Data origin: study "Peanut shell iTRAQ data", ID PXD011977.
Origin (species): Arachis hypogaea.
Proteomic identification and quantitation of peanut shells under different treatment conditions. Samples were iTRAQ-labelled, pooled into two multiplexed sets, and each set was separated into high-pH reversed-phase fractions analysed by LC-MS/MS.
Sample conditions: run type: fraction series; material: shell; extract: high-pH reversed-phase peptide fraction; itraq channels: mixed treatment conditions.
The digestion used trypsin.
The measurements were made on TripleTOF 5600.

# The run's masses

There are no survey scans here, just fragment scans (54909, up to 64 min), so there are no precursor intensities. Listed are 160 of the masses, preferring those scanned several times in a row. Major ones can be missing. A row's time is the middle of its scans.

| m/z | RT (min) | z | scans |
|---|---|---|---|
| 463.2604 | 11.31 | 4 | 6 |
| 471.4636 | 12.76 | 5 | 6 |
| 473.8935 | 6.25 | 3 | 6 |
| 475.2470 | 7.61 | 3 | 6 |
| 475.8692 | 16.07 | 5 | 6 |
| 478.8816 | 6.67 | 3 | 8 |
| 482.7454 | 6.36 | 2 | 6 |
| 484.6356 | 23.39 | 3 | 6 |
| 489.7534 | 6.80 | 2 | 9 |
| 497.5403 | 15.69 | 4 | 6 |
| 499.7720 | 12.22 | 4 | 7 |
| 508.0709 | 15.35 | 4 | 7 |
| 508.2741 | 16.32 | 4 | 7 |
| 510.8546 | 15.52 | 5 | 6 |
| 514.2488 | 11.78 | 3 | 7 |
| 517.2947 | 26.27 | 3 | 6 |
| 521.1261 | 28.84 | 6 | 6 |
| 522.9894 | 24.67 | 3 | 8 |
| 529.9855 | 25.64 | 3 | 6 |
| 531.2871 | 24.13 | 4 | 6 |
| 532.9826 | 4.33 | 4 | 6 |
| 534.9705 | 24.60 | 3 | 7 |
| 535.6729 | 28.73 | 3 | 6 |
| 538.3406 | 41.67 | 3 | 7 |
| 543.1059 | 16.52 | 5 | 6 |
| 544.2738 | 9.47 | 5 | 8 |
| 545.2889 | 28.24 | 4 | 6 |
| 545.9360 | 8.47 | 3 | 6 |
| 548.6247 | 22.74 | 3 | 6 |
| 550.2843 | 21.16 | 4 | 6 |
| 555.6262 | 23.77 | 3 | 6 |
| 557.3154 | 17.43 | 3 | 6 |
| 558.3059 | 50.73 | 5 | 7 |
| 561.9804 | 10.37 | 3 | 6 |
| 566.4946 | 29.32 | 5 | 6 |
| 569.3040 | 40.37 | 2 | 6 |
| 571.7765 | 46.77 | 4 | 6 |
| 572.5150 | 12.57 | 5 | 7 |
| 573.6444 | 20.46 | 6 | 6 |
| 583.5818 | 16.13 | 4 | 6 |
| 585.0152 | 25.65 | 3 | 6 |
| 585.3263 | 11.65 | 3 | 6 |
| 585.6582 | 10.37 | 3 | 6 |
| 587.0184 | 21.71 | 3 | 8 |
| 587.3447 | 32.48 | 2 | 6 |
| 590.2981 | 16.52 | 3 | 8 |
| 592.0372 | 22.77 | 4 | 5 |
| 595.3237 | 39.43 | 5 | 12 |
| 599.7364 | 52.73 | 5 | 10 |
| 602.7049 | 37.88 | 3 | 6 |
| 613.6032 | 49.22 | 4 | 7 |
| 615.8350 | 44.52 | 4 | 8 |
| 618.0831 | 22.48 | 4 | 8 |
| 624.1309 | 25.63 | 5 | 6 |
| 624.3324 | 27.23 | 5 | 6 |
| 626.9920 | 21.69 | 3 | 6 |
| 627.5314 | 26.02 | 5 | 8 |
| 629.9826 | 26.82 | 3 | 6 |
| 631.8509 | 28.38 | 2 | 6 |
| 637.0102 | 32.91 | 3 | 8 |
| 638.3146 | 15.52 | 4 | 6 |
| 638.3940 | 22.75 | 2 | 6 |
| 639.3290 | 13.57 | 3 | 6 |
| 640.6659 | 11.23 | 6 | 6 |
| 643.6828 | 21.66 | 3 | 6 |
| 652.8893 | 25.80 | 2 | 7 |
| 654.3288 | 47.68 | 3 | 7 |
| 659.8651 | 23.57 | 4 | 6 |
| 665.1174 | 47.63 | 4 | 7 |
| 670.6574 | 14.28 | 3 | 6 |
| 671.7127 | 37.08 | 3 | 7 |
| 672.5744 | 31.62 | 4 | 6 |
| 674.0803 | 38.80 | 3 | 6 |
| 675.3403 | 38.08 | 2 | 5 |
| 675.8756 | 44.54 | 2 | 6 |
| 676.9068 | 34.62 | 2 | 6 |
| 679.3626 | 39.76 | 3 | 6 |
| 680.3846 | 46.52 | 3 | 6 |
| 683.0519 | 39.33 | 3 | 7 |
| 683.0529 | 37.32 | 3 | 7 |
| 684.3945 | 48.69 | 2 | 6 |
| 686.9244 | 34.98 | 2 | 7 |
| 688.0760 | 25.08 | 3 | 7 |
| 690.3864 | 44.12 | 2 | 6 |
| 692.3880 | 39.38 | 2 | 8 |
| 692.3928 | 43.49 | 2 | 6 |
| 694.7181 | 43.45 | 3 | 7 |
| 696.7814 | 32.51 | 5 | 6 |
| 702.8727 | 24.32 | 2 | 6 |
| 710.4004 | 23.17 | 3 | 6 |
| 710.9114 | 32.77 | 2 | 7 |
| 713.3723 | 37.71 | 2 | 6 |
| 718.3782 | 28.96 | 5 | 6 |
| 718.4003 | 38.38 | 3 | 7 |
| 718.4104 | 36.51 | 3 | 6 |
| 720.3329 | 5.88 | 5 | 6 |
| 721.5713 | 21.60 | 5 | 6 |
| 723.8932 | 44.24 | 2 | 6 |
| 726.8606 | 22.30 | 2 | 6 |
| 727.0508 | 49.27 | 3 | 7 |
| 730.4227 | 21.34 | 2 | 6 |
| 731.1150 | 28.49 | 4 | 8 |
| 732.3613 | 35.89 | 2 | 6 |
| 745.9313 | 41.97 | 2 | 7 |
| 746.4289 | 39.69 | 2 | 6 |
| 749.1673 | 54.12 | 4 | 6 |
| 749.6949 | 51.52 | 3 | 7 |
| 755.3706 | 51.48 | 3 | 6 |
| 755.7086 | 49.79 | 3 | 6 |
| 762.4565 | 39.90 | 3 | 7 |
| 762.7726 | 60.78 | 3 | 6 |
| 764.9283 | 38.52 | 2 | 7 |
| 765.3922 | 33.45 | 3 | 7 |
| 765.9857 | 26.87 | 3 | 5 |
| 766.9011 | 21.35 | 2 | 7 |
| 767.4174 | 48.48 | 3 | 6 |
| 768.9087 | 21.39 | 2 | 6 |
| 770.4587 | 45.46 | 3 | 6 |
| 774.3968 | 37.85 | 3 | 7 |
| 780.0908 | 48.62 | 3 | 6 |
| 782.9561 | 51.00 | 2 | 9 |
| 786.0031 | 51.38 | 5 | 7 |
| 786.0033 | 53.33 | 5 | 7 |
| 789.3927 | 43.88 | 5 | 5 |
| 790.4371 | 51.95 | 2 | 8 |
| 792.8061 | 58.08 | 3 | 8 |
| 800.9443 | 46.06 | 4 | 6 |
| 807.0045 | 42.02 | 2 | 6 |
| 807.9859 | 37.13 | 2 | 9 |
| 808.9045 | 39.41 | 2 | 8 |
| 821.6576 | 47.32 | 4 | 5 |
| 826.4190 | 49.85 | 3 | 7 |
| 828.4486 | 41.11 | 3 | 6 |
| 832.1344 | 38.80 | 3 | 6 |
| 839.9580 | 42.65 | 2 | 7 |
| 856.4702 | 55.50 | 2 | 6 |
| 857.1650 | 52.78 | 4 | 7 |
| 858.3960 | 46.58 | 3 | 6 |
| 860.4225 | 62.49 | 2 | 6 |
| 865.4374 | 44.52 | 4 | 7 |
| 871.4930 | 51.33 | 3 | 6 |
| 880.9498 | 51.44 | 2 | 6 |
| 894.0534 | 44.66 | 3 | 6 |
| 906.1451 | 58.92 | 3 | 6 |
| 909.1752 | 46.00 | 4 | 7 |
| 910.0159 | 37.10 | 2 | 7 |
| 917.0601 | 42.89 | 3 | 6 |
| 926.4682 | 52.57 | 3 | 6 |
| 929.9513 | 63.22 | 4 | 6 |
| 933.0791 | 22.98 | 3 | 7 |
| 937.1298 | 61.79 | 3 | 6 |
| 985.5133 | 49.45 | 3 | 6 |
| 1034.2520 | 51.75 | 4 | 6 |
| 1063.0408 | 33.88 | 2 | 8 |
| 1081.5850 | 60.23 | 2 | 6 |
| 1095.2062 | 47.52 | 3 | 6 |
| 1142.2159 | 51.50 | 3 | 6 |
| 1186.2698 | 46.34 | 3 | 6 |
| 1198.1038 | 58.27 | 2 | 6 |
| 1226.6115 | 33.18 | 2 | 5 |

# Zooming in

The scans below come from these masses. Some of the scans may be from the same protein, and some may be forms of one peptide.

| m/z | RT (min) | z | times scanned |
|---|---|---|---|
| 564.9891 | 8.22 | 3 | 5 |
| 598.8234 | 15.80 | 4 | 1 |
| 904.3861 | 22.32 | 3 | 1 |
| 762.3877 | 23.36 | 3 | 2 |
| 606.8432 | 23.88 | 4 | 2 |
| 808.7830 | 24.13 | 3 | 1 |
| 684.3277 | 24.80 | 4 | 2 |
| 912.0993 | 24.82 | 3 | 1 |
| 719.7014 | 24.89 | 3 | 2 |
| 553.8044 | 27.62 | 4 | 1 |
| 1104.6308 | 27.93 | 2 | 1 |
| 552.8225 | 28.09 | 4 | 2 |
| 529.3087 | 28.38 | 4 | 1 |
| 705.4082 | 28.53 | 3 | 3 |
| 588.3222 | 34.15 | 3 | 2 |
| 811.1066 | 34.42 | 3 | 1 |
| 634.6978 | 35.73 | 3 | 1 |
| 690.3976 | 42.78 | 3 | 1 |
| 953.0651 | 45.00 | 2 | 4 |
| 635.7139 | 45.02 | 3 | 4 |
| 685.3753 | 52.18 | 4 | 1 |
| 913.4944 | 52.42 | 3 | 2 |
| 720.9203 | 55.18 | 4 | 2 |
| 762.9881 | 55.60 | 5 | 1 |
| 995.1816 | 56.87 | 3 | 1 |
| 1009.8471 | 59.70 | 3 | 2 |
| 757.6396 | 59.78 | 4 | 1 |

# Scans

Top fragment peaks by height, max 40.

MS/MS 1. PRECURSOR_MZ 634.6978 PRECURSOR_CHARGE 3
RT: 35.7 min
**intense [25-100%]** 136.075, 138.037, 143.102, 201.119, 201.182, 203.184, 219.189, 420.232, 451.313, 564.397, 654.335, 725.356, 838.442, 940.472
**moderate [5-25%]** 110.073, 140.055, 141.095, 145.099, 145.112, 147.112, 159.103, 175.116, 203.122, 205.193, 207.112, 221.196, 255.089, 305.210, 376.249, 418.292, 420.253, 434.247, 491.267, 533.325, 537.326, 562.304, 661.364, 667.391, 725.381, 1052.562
Possible peptides:
* (itraq8)-DAYAIVDAISQK(itraq8) - high, 90%
Protein: Golgin candidate 6 (Ahy_B05g074471, A0A444YYY1)
Fragment ions:
m/z 451.31: y1+
m/z 420.23: b1+
m/z 491.27: b2+
m/z 654.34: b3+
m/z 725.38: b4+
m/z 838.44: b5+
m/z 1052.56: b7+
m/z 136.08: immonium Y
m/z 305.21: intact tag

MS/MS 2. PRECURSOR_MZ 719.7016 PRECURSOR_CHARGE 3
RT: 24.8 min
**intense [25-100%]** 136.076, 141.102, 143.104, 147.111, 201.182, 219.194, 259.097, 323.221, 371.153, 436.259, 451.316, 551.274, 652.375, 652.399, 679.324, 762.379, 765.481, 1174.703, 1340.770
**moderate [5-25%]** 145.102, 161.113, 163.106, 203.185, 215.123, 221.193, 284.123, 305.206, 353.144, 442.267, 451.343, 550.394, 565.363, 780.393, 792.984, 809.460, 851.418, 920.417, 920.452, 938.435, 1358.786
Possible peptides:
* (itraq8)-MDQTASFSGYLSNK(itraq8) - very high, 99%
Protein: Pectin acetylesterase (Ahy_B10g100318, A0A444WW48)
Fragment ions:
m/z 451.32: y1+
m/z 565.36: y2+
m/z 652.40: y3+
m/z 765.48: y4+
m/z 436.26: b1+
m/z 551.27: b2+
m/z 780.39: b4+
m/z 851.42: b5+
m/z 762.38: b4-H2O+
m/z 920.45: b6-H2O+
m/z 136.08: immonium Y

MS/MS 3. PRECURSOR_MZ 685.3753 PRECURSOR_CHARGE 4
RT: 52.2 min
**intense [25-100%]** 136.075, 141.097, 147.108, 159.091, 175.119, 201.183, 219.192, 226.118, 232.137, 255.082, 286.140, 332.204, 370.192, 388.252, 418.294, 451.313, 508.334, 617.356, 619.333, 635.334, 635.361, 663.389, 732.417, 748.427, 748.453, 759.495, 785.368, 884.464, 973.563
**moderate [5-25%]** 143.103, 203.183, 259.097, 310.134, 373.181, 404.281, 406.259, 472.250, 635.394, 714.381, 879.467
Possible peptides:
* (itraq8)-TTQIPQFVLEAVDIESPDK(itraq8) - high, 90%
Protein: RNA helicase (Ahy_B07g086463, A0A444YA51)
Fragment ions:
m/z 451.31: y1+
m/z 663.39: y3+
m/z 332.20: y3++
m/z 879.47: y5+
m/z 406.26: b1+
m/z 635.36: b3+
m/z 748.45: b4+
m/z 973.56: b6+
m/z 732.42: y4-H2O+
m/z 617.36: b3-H2O+
m/z 286.14: int(AVD)
m/z 472.25: int(PQFV)
m/z 714.38: int(PQFVLE)

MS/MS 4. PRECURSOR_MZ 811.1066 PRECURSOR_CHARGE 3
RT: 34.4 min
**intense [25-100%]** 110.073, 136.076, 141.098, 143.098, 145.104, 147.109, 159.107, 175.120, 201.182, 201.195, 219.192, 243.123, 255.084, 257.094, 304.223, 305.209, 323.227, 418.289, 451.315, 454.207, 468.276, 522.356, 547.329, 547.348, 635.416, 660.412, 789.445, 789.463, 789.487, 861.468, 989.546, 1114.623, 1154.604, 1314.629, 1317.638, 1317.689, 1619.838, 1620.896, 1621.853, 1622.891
Possible peptides:
* (itraq8)-IEIEPPMQSLGAPEPLLHR - high, 90%
Protein: Golgin candidate 6 (Ahy_B05g074471, A0A444YYY1)
Fragment ions:
m/z 175.12: y1+
m/z 989.55: y9+
m/z 418.29: b1+
m/z 547.35: b2+
m/z 660.41: b3+
m/z 789.46: b4+
m/z 1114.62: b7+
m/z 454.21: int(PPMQ)
m/z 110.07: immonium H
m/z 305.21: intact tag

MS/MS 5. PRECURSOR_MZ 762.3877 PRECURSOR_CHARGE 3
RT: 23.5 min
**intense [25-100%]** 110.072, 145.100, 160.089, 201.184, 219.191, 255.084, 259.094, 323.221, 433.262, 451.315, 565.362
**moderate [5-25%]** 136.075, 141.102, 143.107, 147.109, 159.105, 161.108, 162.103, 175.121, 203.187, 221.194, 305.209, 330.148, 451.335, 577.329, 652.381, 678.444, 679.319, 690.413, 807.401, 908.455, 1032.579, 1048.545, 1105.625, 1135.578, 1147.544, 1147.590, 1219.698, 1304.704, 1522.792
Relative to scan 2, the neutral mass is about 128.06 Da heavier. Recurring here: that scan's y1+ and y2+. Moved by the same mass: that scan's b4+ to 908.46 (b5+ here).
Possible peptides:
* (itraq8)-QMDQTASFSGYLSNK(itraq8) - high, 90%
Protein: Pectin acetylesterase (Ahy_B10g100318, A0A444WW48)
Fragment ions:
m/z 451.32: y1+
m/z 565.36: y2+
m/z 652.38: y3+
m/z 807.40: b4+
m/z 908.46: b5+
m/z 136.08: immonium Y

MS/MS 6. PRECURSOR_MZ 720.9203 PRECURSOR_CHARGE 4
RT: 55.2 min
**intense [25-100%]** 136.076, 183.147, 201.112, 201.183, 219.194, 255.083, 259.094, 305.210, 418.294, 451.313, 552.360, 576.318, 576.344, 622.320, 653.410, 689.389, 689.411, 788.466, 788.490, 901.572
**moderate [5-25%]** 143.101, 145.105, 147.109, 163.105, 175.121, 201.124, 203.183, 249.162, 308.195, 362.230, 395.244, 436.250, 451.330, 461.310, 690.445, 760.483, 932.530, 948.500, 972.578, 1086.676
Possible peptides:
* (itraq8)-GVDLVLANLPPISSGTLYITTK(itraq8) - high, 90%
Protein: Chloride conductance regulatory protein ICln (Ahy_A10g048239, A0A445B4L7)
Fragment ions:
m/z 451.31: y1+
m/z 552.36: y2+
m/z 653.41: y3+
m/z 362.23: b1+
m/z 461.31: b2+
m/z 576.32: b3+
m/z 689.41: b4+
m/z 788.49: b5+
m/z 901.57: b6+
m/z 760.48: a5+
m/z 308.20: int(LPP)
m/z 136.08: immonium Y
m/z 305.21: intact tag

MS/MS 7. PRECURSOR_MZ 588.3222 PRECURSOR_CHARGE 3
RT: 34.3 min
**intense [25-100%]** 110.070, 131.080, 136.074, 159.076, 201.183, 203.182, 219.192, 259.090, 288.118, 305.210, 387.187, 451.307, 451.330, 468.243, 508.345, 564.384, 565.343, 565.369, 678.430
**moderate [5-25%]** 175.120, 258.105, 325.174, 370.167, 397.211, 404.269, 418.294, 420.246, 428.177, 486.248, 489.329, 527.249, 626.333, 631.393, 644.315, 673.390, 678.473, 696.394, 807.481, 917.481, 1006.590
Possible peptides:
* SAEVVSAIAQELGGK(itraq8) - very high, 99%
Protein: lactoylglutathione lyase (Ahy_A01g000788, A0A445EL39)
Fragment ions:
m/z 508.35: y2+
m/z 565.37: y3+
m/z 807.48: y5+
m/z 1006.59: y7+
m/z 159.08: b2+
m/z 288.12: b3+
m/z 387.19: b4+
m/z 486.25: b5+
m/z 644.32: b7+
m/z 468.24: b5-H2O+
m/z 131.08: a2+
m/z 305.21: intact tag

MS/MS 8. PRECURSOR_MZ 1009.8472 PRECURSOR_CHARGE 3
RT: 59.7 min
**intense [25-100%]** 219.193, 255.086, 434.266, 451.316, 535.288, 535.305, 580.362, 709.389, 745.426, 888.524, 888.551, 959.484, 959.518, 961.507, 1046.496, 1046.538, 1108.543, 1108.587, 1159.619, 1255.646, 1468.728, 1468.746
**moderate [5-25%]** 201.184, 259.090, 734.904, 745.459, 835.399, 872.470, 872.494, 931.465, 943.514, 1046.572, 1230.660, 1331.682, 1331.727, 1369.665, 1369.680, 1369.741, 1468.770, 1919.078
Possible peptides:
* (itraq8)-ETPLSEFFNVEVTALSSYEEK(itraq8) - very high, 99%
Protein: Protein ROOT HAIR DEFECTIVE 3 homolog (Ahy_B09g095199, A0A444XDZ6)
Fragment ions:
m/z 451.32: y1+
m/z 580.36: y2+
m/z 872.47: y4+
m/z 959.48: y5+
m/z 1046.54: y6+
m/z 1159.62: y7+
m/z 1230.66: y8+
m/z 1331.68: y9+
m/z 535.31: b2+
m/z 745.43: b4+
m/z 961.51: b6+
m/z 1108.59: b7+
m/z 1255.65: b8+
m/z 1369.68: b9+
m/z 1468.77: b10+
m/z 943.51: b6-H2O+

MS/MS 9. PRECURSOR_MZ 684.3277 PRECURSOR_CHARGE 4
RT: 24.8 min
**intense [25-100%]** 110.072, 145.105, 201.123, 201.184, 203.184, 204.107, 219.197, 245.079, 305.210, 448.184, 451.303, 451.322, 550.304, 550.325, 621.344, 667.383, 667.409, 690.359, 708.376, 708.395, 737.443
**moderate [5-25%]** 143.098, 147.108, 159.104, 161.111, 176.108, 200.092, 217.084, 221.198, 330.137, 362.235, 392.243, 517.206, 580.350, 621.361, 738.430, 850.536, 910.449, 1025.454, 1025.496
Possible peptides:
* (itraq8)-SSAASMADIEDVDENDLSEK(itraq8) - high, 90%
Protein: Golgin candidate 6 (Ahy_B05g074471, A0A444YYY1)
Fragment ions:
m/z 451.32: y1+
m/z 580.35: y2+
m/z 667.38: y3+
m/z 392.24: b1+
m/z 550.30: b3+
m/z 621.34: b4+
m/z 708.38: b5+
m/z 910.45: b7+
m/z 1025.50: b8+
m/z 690.36: b5-H2O+
m/z 305.21: intact tag

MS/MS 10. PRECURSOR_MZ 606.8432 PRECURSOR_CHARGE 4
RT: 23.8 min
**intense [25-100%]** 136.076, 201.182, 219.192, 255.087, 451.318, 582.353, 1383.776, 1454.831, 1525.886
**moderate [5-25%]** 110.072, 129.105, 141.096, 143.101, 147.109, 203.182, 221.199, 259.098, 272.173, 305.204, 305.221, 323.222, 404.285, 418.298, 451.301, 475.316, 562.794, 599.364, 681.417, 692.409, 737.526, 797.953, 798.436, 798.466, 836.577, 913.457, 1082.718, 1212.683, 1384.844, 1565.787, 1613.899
Possible peptides:
* (itraq8)-K(itraq8)VVFDGEAASMVMK(itraq8) - very high, 99%
Protein: Aldehyde dehydrogenase domain-containing protein (Ahy_Scaffold5g107800, A0A444WQ74)
Fragment ions:
m/z 451.32: y1+
m/z 582.35: y2+
m/z 681.42: y3+
m/z 737.53: b1+
m/z 836.58: b2+
m/z 1082.72: b4+
m/z 599.36: b5++
m/z 692.41: b7++
m/z 1454.83: b8+
m/z 1525.89: b9+
m/z 797.95: b10-H2O++
m/z 798.44: b10-NH3++
m/z 1212.68: prec++

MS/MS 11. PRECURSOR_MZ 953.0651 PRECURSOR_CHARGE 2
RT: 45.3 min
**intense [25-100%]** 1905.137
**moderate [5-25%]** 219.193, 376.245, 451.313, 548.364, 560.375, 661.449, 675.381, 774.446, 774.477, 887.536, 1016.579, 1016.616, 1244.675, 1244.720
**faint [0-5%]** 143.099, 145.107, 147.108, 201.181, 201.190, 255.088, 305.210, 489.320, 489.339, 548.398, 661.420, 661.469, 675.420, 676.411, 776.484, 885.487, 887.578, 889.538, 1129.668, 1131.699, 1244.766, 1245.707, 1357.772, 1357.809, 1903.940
Possible peptides:
* (itraq8)-ALADVLEIDLPK(itraq8) - very high, 99%
Protein: Ornithine aminotransferase (Ahy_A03g010236, A0A445DM37)
Fragment ions:
m/z 451.31: y1+
m/z 548.36: y2+
m/z 661.45: y3+
m/z 776.48: y4+
m/z 1131.70: y7+
m/z 376.25: b1+
m/z 489.34: b2+
m/z 560.38: b3+
m/z 675.38: b4+
m/z 774.48: b5+
m/z 887.54: b6+
m/z 1016.58: b7+
m/z 1129.67: b8+
m/z 1244.72: b9+
m/z 1357.77: b10+
m/z 1905.14: prec+
m/z 305.21: intact tag

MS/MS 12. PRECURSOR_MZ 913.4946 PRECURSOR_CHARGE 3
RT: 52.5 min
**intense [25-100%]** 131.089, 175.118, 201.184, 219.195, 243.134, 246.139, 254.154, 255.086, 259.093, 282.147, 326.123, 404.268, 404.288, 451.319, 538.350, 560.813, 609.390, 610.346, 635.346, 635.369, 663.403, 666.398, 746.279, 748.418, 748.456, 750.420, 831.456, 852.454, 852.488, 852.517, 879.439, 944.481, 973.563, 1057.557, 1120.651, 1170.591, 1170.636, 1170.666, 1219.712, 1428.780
Same neutral mass as scan 3, at another charge and at about the same time. The peaks in common include scan 3's b3+, b4+, b6+, y1+ and y3+.
Possible peptides:
* (itraq8)-TTQIPQFVLEAVDIESPDK(itraq8) - high, 90%
Protein: RNA helicase (Ahy_B07g086463, A0A444YA51)
Fragment ions:
m/z 451.32: y1+
m/z 663.40: y3+
m/z 750.42: y4+
m/z 635.37: b3+
m/z 748.46: b4+
m/z 973.56: b6+
m/z 1120.65: b7+
m/z 1219.71: b8+

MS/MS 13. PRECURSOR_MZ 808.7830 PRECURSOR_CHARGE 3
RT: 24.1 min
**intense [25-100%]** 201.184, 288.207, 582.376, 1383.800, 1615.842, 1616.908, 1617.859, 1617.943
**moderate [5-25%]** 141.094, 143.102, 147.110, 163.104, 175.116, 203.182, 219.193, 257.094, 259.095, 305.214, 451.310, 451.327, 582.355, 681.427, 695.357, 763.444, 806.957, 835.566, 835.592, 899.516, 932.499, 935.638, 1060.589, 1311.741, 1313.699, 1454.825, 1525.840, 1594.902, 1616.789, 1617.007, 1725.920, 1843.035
The same neutral mass as scan 10, in a different charge state and at about the same time. Recurring here: that scan's b8+, y1+, y2+ and y3+.
Possible peptides:
* (itraq8)-K(itraq8)VVFDGEAASMVMK(itraq8) - very high, 99%
Protein: Aldehyde dehydrogenase domain-containing protein (Ahy_Scaffold5g107800, A0A444WQ74)
Fragment ions:
m/z 451.31: y1+
m/z 582.36: y2+
m/z 681.43: y3+
m/z 899.52: y5+
m/z 935.64: b3+
m/z 1383.80: b7+
m/z 1454.83: b8+
m/z 763.44: b9++
m/z 806.96: b10++
m/z 1843.04: b12+
m/z 1594.90: b10-H2O+
m/z 1725.92: b11-H2O+
m/z 305.21: intact tag

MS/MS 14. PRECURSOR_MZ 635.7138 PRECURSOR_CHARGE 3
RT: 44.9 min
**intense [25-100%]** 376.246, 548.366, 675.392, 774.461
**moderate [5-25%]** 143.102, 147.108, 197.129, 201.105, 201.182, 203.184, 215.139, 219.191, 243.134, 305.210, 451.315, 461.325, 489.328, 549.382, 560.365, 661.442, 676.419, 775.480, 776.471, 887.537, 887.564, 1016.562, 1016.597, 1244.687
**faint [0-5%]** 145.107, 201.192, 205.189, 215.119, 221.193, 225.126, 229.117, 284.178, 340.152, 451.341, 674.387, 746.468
The same neutral mass as scan 11, at another charge and at about the same time. Recurring here: scan 11's b4+, b5+, b6+, b7+, y1+, y2+, y3+ and y4+.
Possible peptides:
* (itraq8)-ALADVLEIDLPK(itraq8) - very high, 99%
Protein: Ornithine aminotransferase (Ahy_A03g010236, A0A445DM37)
Fragment ions:
m/z 451.32: y1+
m/z 548.37: y2+
m/z 661.44: y3+
m/z 776.47: y4+
m/z 376.25: b1+
m/z 489.33: b2+
m/z 560.37: b3+
m/z 675.39: b4+
m/z 774.46: b5+
m/z 887.54: b6+
m/z 1016.60: b7+
m/z 1244.69: b9+
m/z 461.33: a2+
m/z 746.47: a5+
m/z 229.12: int(ID)
m/z 305.21: intact tag

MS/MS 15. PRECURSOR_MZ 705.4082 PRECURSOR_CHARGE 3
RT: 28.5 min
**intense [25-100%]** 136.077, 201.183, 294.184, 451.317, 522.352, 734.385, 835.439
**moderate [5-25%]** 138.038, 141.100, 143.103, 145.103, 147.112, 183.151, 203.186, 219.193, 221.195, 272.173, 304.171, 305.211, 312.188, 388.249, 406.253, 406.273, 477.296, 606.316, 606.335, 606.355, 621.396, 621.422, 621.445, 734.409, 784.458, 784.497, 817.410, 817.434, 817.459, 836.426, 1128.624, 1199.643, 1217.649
Possible peptides:
* (itraq8)-TAEQTPLTALYVAK(itraq8) - very high, 99%
Protein: aldehyde dehydrogenase (NAD(+)) (Ahy_B01g054897, A0A445AUI1)
Fragment ions:
m/z 451.32: y1+
m/z 522.35: y2+
m/z 621.42: y3+
m/z 784.50: y4+
m/z 406.25: b1+
m/z 477.30: b2+
m/z 606.34: b3+
m/z 734.41: b4+
m/z 835.44: b5+
m/z 1217.65: b9+
m/z 817.43: b5-H2O+
m/z 1128.62: b8-H2O+
m/z 1199.64: b9-H2O+
m/z 312.19: int(TPL)
m/z 136.08: immonium Y
m/z 305.21: intact tag

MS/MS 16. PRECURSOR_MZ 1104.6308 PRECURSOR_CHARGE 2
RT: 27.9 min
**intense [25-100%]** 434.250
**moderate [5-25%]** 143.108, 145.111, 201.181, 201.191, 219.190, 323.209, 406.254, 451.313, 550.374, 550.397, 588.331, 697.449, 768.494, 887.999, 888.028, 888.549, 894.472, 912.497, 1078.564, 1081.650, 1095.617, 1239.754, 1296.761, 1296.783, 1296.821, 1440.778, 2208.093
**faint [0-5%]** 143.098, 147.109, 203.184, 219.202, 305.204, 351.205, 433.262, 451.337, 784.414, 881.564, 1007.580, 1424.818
Possible peptides:
* (itraq8)-EPGPVQGGTTVIAFVK(itraq8) - very high, 99%
Protein: lactoylglutathione lyase (Ahy_A01g000788, A0A445EL39)
Fragment ions:
m/z 451.31: y1+
m/z 550.40: y2+
m/z 697.45: y3+
m/z 768.49: y4+
m/z 881.56: y5+
m/z 1239.75: y9+
m/z 1296.78: y10+
m/z 1424.82: y11+
m/z 888.03: y15++
m/z 434.25: b1+
m/z 588.33: b3+
m/z 912.50: b6+
m/z 1440.78: b12+
m/z 406.25: a1+
m/z 1095.62: prec-H2O++

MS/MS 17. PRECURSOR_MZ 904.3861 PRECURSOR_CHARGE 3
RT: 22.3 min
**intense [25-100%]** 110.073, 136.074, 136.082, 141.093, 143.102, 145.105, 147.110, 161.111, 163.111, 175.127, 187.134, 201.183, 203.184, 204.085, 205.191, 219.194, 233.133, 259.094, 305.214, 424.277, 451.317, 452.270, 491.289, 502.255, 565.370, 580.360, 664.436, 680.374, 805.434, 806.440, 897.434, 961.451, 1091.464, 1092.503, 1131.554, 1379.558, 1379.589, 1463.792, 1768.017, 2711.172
Possible peptides:
* (itraq8)-FIDGC(cam)YAHC(cam)QM(ox)GTQETWMR - very low, 35%
* (itraq8)-FIDGC(cam)YAHC(cam)QMGTQETWM(ox)R - very low, 25%
The doubt is over which residue is modified.
Protein: Pectin acetylesterase (Ahy_B10g100318, A0A444WW48), if the peptide is right
Fragment ions (top candidate):
m/z 565.37: b2+
m/z 897.43: b5+
m/z 1131.55: b7+
m/z 1379.59: y11-CH4SO+
m/z 2711.17: prec+
m/z 110.07: immonium H
m/z 136.07: immonium Y
m/z 305.21: intact tag

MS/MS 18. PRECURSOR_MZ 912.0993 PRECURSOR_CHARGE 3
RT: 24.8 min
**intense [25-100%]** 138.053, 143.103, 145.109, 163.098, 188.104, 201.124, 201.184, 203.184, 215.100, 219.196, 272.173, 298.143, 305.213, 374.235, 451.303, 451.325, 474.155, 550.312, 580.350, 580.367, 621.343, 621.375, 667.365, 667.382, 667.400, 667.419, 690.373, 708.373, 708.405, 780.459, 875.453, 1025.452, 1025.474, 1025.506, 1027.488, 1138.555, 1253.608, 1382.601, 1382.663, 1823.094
Same neutral mass as scan 9, in a different charge state and at about the same time. Shared peaks include scan 9's b3+, b4+, b5+, b8+ and y1+.
Possible peptides:
* (itraq8)-SSAASMADIEDVDENDLSEK(itraq8) - very high, 99%
Protein: Golgin candidate 6 (Ahy_B05g074471, A0A444YYY1)
Fragment ions:
m/z 451.33: y1+
m/z 580.37: y2+
m/z 667.40: y3+
m/z 1253.61: y8+
m/z 550.31: b3+
m/z 621.34: b4+
m/z 708.37: b5+
m/z 1025.47: b8+
m/z 1138.56: b9+
m/z 1382.66: b11+
m/z 690.37: b5-H2O+
m/z 305.21: intact tag

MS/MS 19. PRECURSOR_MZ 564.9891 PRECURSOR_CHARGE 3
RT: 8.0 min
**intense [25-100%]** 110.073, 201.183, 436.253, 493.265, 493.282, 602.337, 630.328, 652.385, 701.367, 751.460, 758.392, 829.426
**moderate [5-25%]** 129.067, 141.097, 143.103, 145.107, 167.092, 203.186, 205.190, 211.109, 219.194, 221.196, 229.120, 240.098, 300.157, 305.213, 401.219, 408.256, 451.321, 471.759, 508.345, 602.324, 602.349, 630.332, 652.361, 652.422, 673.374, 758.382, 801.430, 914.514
Possible peptides:
* (itraq8)-MGHAGAIVSGGK(itraq8) - very high, 99%
Protein: Succinate--CoA ligase [ADP-forming] subunit alpha, mitochondrial (Ahy_B05g074385, A0A444YYS4)
Fragment ions:
m/z 451.32: y1+
m/z 508.35: y2+
m/z 652.39: y4+
m/z 751.46: y5+
m/z 436.25: b1+
m/z 630.33: b3+
m/z 701.37: b4+
m/z 758.39: b5+
m/z 829.43: b6+
m/z 471.76: b7++
m/z 408.26: a1+
m/z 602.34: a3+
m/z 673.37: a4+
m/z 801.43: a6+
m/z 129.07: int(AG)
m/z 110.07: immonium H
m/z 305.21: intact tag

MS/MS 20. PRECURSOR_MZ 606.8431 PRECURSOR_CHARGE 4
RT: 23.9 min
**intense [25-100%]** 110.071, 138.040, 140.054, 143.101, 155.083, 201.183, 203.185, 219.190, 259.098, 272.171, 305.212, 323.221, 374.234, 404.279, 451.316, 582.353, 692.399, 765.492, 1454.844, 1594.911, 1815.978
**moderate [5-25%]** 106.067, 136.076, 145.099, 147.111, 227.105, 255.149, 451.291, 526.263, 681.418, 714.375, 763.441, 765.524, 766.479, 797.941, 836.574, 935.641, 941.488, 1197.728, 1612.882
The same precursor as scan 10 and at about the same time. Recurring here: scan 10's b2+, b7++, b8+, y1+, y2+ and y3+.
Possible peptides:
* (itraq8)-K(itraq8)VVFDGEAASMVMK(itraq8) - very high, 98%
Protein: Aldehyde dehydrogenase domain-containing protein (Ahy_Scaffold5g107800, A0A444WQ74)
Fragment ions:
m/z 451.32: y1+
m/z 582.35: y2+
m/z 681.42: y3+
m/z 836.57: b2+
m/z 935.64: b3+
m/z 1197.73: b5+
m/z 692.40: b7++
m/z 1454.84: b8+
m/z 763.44: b9++
m/z 1612.88: b10+
m/z 1594.91: b10-H2O+
m/z 797.94: b10-H2O++
m/z 305.21: intact tag

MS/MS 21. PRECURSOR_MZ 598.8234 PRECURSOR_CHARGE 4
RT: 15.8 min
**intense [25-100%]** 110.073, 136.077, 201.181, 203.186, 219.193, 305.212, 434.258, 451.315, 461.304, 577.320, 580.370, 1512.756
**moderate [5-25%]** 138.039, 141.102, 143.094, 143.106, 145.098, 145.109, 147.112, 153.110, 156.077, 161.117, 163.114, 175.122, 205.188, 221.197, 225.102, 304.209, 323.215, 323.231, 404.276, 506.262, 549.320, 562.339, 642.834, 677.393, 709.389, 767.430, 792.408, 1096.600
Possible peptides:
* (itraq8)-EK(itraq8)DDGMLDLGEEK(itraq8) selected as M+1 - very high, 99%
Protein: NAB domain-containing protein (Ahy_B03g064376, A0A444ZZG5)
Fragment ions:
m/z 451.32: y1+
m/z 580.37: y2+
m/z 709.39: y3+
m/z 434.26: b1+
m/z 1096.60: b4+
m/z 577.32: b5++
m/z 642.83: b6++
m/z 1512.76: b8+
m/z 562.34: y2-H2O+
m/z 305.21: intact tag

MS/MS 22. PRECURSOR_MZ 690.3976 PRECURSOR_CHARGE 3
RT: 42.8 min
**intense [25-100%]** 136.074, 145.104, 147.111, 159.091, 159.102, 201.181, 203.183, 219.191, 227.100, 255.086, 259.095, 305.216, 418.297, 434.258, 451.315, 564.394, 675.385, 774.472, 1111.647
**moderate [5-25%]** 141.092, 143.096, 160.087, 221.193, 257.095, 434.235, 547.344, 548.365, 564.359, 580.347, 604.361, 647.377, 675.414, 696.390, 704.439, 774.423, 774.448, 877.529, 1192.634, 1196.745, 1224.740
Possible peptides:
* (itraq8)-ELQVMTGEISILK(itraq8) - very high, 99%
Protein: NAB domain-containing protein (Ahy_B03g064376, A0A444ZZG5)
Fragment ions:
m/z 451.32: y1+
m/z 564.39: y2+
m/z 434.26: b1+
m/z 547.34: b2+
m/z 675.39: b3+
m/z 774.47: b4+
m/z 1192.63: b8+
m/z 305.22: intact tag

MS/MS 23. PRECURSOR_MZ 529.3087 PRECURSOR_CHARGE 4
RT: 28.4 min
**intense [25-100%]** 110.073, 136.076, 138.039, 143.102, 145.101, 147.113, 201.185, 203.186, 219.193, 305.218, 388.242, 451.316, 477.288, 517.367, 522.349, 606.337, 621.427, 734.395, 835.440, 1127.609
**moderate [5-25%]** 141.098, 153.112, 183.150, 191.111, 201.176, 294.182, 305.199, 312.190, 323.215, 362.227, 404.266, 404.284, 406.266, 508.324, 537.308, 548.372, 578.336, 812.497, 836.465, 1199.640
The same neutral mass as scan 15, in a different charge state and at about the same time. Recurring here: scan 15's b2+, b3+, b4+, b5+, y1+, y2+ and y3+.
Possible peptides:
* (itraq8)-TAEQTPLTALYVAK(itraq8) - very high, 99%
Protein: aldehyde dehydrogenase (NAD(+)) (Ahy_B01g054897, A0A445AUI1)
Fragment ions:
m/z 451.32: y1+
m/z 522.35: y2+
m/z 621.43: y3+
m/z 406.27: b1+
m/z 477.29: b2+
m/z 606.34: b3+
m/z 734.40: b4+
m/z 835.44: b5+
m/z 1199.64: b9-H2O+
m/z 578.34: a3+
m/z 294.18: int(TPL-H2O)
m/z 312.19: int(TPL)
m/z 136.08: immonium Y

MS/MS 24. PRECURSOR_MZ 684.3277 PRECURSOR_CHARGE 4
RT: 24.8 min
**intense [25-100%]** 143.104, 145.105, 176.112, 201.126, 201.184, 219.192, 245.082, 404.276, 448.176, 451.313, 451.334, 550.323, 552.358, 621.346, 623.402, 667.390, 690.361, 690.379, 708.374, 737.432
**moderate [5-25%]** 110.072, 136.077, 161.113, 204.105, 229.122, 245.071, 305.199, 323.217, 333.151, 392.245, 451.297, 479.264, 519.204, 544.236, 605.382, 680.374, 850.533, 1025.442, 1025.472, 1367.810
Same precursor as scan 9 and at about the same time. Recurring here: scan 9's b1+, b4+, b5+, y1+ and y3+.
Possible peptides:
* (itraq8)-SSAASMADIEDVDENDLSEK(itraq8) - high, 90%
Protein: Golgin candidate 6 (Ahy_B05g074471, A0A444YYY1)
Fragment ions:
m/z 451.31: y1+
m/z 667.39: y3+
m/z 392.25: b1+
m/z 479.26: b2+
m/z 550.32: b3+
m/z 621.35: b4+
m/z 708.37: b5+
m/z 1025.47: b8+
m/z 690.38: b5-H2O+

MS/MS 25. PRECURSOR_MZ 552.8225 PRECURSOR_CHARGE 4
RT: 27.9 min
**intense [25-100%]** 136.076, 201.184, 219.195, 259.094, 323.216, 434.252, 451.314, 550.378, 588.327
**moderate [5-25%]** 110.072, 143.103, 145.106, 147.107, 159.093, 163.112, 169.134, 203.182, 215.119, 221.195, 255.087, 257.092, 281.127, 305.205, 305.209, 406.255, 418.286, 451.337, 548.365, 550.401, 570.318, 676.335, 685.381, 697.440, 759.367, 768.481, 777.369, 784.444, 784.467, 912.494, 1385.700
Same neutral mass as scan 16, at another charge and at about the same time. The peaks in common include scan 16's b1+, b3+, b6+, y1+, y3+ and y4+.
Possible peptides:
* (itraq8)-EPGPVQGGTTVIAFVK(itraq8) - very high, 99%
Protein: lactoylglutathione lyase (Ahy_A01g000788, A0A445EL39)
Fragment ions:
m/z 451.31: y1+
m/z 550.38: y2+
m/z 697.44: y3+
m/z 768.48: y4+
m/z 434.25: b1+
m/z 588.33: b3+
m/z 685.38: b4+
m/z 784.44: b5+
m/z 912.49: b6+
m/z 570.32: b3-H2O+
m/z 406.26: a1+
m/z 305.21: intact tag

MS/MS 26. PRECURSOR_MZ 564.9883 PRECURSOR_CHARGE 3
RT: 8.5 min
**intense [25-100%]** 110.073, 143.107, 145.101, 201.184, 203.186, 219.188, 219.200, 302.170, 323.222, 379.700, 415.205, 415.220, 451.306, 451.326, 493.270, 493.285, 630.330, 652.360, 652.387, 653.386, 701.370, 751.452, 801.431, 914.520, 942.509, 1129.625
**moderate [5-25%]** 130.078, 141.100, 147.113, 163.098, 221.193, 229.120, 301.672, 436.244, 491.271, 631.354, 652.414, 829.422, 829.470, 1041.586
The same precursor as scan 19. Recurring here: that scan's b3+, b4+, b6+, y1+, y4+ and y5+.
Possible peptides:
* (itraq8)-MGHAGAIVSGGK(itraq8) - very high, 99%
Protein: Succinate--CoA ligase [ADP-forming] subunit alpha, mitochondrial (Ahy_B05g074385, A0A444YYS4)
Fragment ions:
m/z 451.33: y1+
m/z 652.39: y4+
m/z 751.45: y5+
m/z 493.27: b2+
m/z 630.33: b3+
m/z 701.37: b4+
m/z 379.70: b5++
m/z 829.42: b6+
m/z 415.22: b6++
m/z 942.51: b7+
m/z 1041.59: b8+
m/z 801.43: a6+
m/z 914.52: a7+
m/z 110.07: immonium H

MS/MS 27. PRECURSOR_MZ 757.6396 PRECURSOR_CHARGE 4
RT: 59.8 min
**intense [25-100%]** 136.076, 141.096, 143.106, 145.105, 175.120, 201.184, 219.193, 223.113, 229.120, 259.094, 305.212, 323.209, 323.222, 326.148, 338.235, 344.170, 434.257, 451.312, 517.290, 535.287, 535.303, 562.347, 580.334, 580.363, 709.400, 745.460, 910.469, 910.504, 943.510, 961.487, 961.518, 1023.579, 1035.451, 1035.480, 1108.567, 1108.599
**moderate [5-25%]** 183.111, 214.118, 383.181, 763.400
Same neutral mass as scan 8, in a different charge state and at about the same time. The peaks in common include scan 8's b2+, b6+, b7+, y1+ and y2+.
Possible peptides:
* (itraq8)-ETPLSEFFNVEVTALSSYEEK(itraq8) - high, 90%
Protein: Protein ROOT HAIR DEFECTIVE 3 homolog (Ahy_B09g095199, A0A444XDZ6)
Fragment ions:
m/z 451.31: y1+
m/z 580.36: y2+
m/z 709.40: y3+
m/z 434.26: b1+
m/z 535.30: b2+
m/z 961.52: b6+
m/z 1108.57: b7+
m/z 562.35: y2-H2O+
m/z 517.29: b2-H2O+
m/z 943.51: b6-H2O+
m/z 136.08: immonium Y
m/z 305.21: intact tag

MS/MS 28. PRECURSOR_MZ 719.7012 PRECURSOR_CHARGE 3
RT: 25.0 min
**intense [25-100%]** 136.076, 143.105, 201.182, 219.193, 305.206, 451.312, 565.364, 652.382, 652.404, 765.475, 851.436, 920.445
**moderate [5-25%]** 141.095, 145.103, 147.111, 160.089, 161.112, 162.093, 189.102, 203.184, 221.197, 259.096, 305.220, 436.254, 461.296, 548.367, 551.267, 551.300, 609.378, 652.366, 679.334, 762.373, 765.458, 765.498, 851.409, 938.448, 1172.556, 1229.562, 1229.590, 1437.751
Same precursor as scan 2 and at about the same time. Shared peaks include scan 2's b1+, b5+, y1+, y2+, y3+ and y4+.
Possible peptides:
* (itraq8)-MDQTASFSGYLSNK(itraq8) - very high, 99%
Protein: Pectin acetylesterase (Ahy_B10g100318, A0A444WW48)
Fragment ions:
m/z 451.31: y1+
m/z 565.36: y2+
m/z 652.40: y3+
m/z 765.48: y4+
m/z 436.25: b1+
m/z 679.33: b3+
m/z 851.44: b5+
m/z 938.45: b6+
m/z 1172.56: b8+
m/z 1229.59: b9+
m/z 762.37: b4-H2O+
m/z 920.45: b6-H2O+
m/z 136.08: immonium Y

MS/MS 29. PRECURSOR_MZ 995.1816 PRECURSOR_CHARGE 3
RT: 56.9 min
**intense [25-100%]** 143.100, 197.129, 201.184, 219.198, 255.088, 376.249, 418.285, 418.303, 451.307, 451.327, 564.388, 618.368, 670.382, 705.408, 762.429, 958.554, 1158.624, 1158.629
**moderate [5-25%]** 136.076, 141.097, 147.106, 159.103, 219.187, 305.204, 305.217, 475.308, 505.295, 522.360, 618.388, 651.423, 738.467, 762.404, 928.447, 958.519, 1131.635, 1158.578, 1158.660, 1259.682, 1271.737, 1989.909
Possible peptides:
* (itraq8)-EALSGPVEALLDEASGDTWSSIK(itraq8) - high, 90%
Protein: Protein ROOT HAIR DEFECTIVE 3 homolog (Ahy_B09g095199, A0A444XDZ6)
Fragment ions:
m/z 451.33: y1+
m/z 651.42: y3+
m/z 738.47: y4+
m/z 505.30: b2+
m/z 618.37: b3+
m/z 705.41: b4+
m/z 762.43: b5+
m/z 958.55: b7+
m/z 1158.63: b9+
m/z 1271.74: b10+

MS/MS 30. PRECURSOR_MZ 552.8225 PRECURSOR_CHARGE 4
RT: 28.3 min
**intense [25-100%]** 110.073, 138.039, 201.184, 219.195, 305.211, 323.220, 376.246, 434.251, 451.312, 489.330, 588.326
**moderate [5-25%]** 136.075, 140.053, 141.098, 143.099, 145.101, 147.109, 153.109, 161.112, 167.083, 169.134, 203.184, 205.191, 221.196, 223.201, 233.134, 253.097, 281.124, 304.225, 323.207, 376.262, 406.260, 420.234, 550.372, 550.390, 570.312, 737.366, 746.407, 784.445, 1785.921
Same precursor as scan 25 and at about the same time. The peaks in common include that scan's b1+, b3+, b5+, y1+ and y2+.
Possible peptides:
* (itraq8)-EPGPVQGGTTVIAFVK(itraq8) - high, 90%
Protein: lactoylglutathione lyase (Ahy_A01g000788, A0A445EL39)
Fragment ions:
m/z 451.31: y1+
m/z 550.39: y2+
m/z 434.25: b1+
m/z 588.33: b3+
m/z 784.45: b5+
m/z 570.31: b3-H2O+
m/z 406.26: a1+
m/z 305.21: intact tag

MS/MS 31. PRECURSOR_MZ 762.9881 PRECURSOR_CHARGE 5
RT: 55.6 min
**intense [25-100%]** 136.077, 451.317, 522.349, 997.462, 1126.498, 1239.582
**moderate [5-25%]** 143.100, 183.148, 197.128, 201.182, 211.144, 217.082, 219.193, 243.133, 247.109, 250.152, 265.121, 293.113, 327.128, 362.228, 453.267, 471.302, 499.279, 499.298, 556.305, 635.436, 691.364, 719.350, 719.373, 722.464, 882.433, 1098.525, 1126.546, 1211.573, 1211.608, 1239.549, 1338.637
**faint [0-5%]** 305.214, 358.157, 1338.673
Possible peptides:
* (itraq8)-GHGYYDELVVPIIENTAYEYELTDSLAK(itraq8) - high, 90%
Protein: Probable bifunctional methylthioribulose-1-phosphate dehydratase/enolase-phosphatase E1 (Ahy_B08g092587, A0A444Y4A9)
Fragment ions:
m/z 451.32: y1+
m/z 522.35: y2+
m/z 635.44: y3+
m/z 722.46: y4+
m/z 362.23: b1+
m/z 499.30: b2+
m/z 250.15: b2++
m/z 556.31: b3+
m/z 719.37: b4+
m/z 882.43: b5+
m/z 997.46: b6+
m/z 1126.50: b7+
m/z 1239.58: b8+
m/z 1338.67: b9+
m/z 471.30: a2+
m/z 183.15: int(PI-CO)
m/z 197.13: int(VP)
m/z 211.14: int(PI)
m/z 217.08: int(TD)
m/z 243.13: int(EL)
m/z 293.11: int(YE)
m/z 327.13: int(YY)
m/z 358.16: int(DEL)
m/z 453.27: int(PIIE)
m/z 136.08: immonium Y

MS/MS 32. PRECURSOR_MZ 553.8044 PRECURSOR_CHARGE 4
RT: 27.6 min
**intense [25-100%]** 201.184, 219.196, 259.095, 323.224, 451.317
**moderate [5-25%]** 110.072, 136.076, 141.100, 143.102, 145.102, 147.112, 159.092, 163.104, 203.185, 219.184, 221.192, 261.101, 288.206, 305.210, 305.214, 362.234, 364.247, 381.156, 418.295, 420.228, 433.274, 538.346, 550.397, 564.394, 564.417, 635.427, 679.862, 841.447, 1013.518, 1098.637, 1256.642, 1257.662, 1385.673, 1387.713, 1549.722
Possible peptides: unknown

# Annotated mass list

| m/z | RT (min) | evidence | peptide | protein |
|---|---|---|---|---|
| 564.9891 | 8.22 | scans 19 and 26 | (itraq8)-MGHAGAIVSGGK(itraq8) | Succinate--CoA ligase [ADP-forming] subunit alpha, mitochondrial (A0A444YYS4) |
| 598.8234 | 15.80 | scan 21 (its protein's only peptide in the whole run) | (itraq8)-EK(itraq8)DDGMLDLGEEK(itraq8) selected as M+1 | NAB domain-containing protein (A0A444ZZG5) (rests on one peptide) |
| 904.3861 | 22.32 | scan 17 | (itraq8)-FIDGC(cam)YAHC(cam)QM(ox)GTQETWMR (only a guess) | Pectin acetylesterase (A0A444WW48), if the peptide is right |
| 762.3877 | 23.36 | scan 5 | (itraq8)-QMDQTASFSGYLSNK(itraq8) | Pectin acetylesterase (A0A444WW48) |
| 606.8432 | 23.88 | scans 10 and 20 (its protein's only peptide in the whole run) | (itraq8)-K(itraq8)VVFDGEAASMVMK(itraq8) | Aldehyde dehydrogenase domain-containing protein (A0A444WQ74) (rests on one peptide) |
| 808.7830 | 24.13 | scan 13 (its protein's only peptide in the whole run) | (itraq8)-K(itraq8)VVFDGEAASMVMK(itraq8) | Aldehyde dehydrogenase domain-containing protein (A0A444WQ74) (rests on one peptide) |
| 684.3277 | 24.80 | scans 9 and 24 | (itraq8)-SSAASMADIEDVDENDLSEK(itraq8) | Golgin candidate 6 (A0A444YYY1) |
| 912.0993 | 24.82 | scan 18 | (itraq8)-SSAASMADIEDVDENDLSEK(itraq8) | Golgin candidate 6 (A0A444YYY1) |
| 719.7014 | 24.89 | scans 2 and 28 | (itraq8)-MDQTASFSGYLSNK(itraq8) | Pectin acetylesterase (A0A444WW48) |
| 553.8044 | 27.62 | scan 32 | unknown | - |
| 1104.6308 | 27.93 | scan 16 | (itraq8)-EPGPVQGGTTVIAFVK(itraq8) | lactoylglutathione lyase (A0A445EL39) |
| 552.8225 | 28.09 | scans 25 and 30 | (itraq8)-EPGPVQGGTTVIAFVK(itraq8) | lactoylglutathione lyase (A0A445EL39) |
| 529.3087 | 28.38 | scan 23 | (itraq8)-TAEQTPLTALYVAK(itraq8) | aldehyde dehydrogenase (NAD(+)) (A0A445AUI1) |
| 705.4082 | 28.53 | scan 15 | (itraq8)-TAEQTPLTALYVAK(itraq8) | aldehyde dehydrogenase (NAD(+)) (A0A445AUI1) |
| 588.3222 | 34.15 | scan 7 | SAEVVSAIAQELGGK(itraq8) | lactoylglutathione lyase (A0A445EL39) |
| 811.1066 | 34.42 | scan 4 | (itraq8)-IEIEPPMQSLGAPEPLLHR | Golgin candidate 6 (A0A444YYY1) |
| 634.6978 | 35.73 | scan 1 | (itraq8)-DAYAIVDAISQK(itraq8) | Golgin candidate 6 (A0A444YYY1) |
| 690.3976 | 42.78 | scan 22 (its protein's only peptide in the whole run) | (itraq8)-ELQVMTGEISILK(itraq8) | NAB domain-containing protein (A0A444ZZG5) (rests on one peptide) |
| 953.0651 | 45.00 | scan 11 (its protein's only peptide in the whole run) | (itraq8)-ALADVLEIDLPK(itraq8) | Ornithine aminotransferase (A0A445DM37) (rests on one peptide) |
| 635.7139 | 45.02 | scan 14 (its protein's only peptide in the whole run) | (itraq8)-ALADVLEIDLPK(itraq8) | Ornithine aminotransferase (A0A445DM37) (rests on one peptide) |
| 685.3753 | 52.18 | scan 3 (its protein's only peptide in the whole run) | (itraq8)-TTQIPQFVLEAVDIESPDK(itraq8) | RNA helicase (A0A444YA51) (rests on one peptide) |
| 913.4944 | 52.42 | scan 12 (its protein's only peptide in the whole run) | (itraq8)-TTQIPQFVLEAVDIESPDK(itraq8) | RNA helicase (A0A444YA51) (rests on one peptide) |
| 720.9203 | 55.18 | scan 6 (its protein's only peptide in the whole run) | (itraq8)-GVDLVLANLPPISSGTLYITTK(itraq8) | Chloride conductance regulatory protein ICln (A0A445B4L7) (rests on one peptide) |
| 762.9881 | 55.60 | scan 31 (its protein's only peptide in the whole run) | (itraq8)-GHGYYDELVVPIIENTAYEYELTDSLAK(itraq8) | Probable bifunctional methylthioribulose-1-phosphate dehydratase/enolase-phosphatase E1 (A0A444Y4A9) (rests on one peptide) |
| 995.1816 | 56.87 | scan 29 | (itraq8)-EALSGPVEALLDEASGDTWSSIK(itraq8) | Protein ROOT HAIR DEFECTIVE 3 homolog (A0A444XDZ6) |
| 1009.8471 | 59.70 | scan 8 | (itraq8)-ETPLSEFFNVEVTALSSYEEK(itraq8) | Protein ROOT HAIR DEFECTIVE 3 homolog (A0A444XDZ6) |
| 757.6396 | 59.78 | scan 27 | (itraq8)-ETPLSEFFNVEVTALSSYEEK(itraq8) | Protein ROOT HAIR DEFECTIVE 3 homolog (A0A444XDZ6) |

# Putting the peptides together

- Scans 1, 4, 9, 18 and 24: 3 peptides of Golgin candidate 6 (Ahy_B05g074471, A0A444YYY1). These scans cover residues 502-520, 614-625 and 659-678 of its 944 residues.
- Scans 2, 5 and 28: 2 peptides of Pectin acetylesterase (Ahy_B10g100318, A0A444WW48). These scans cover residues 92-106 of its 399 residues. Scan 17 may belong here too.
- Scans 7, 16, 25 and 30: 2 peptides of lactoylglutathione lyase (Ahy_A01g000788, A0A445EL39). These scans cover residues 111-126 and 227-241 of its 280 residues.
- Scans 8, 27 and 29: 2 peptides of Protein ROOT HAIR DEFECTIVE 3 homolog (Ahy_B09g095199, A0A444XDZ6). These scans cover residues 203-223 and 465-487 of its 812 residues.
- Scans 21 and 22: 2 peptides of NAB domain-containing protein (Ahy_B03g064376, A0A444ZZG5). These scans cover residues 447-459 and 1228-1240 of its 1275 residues.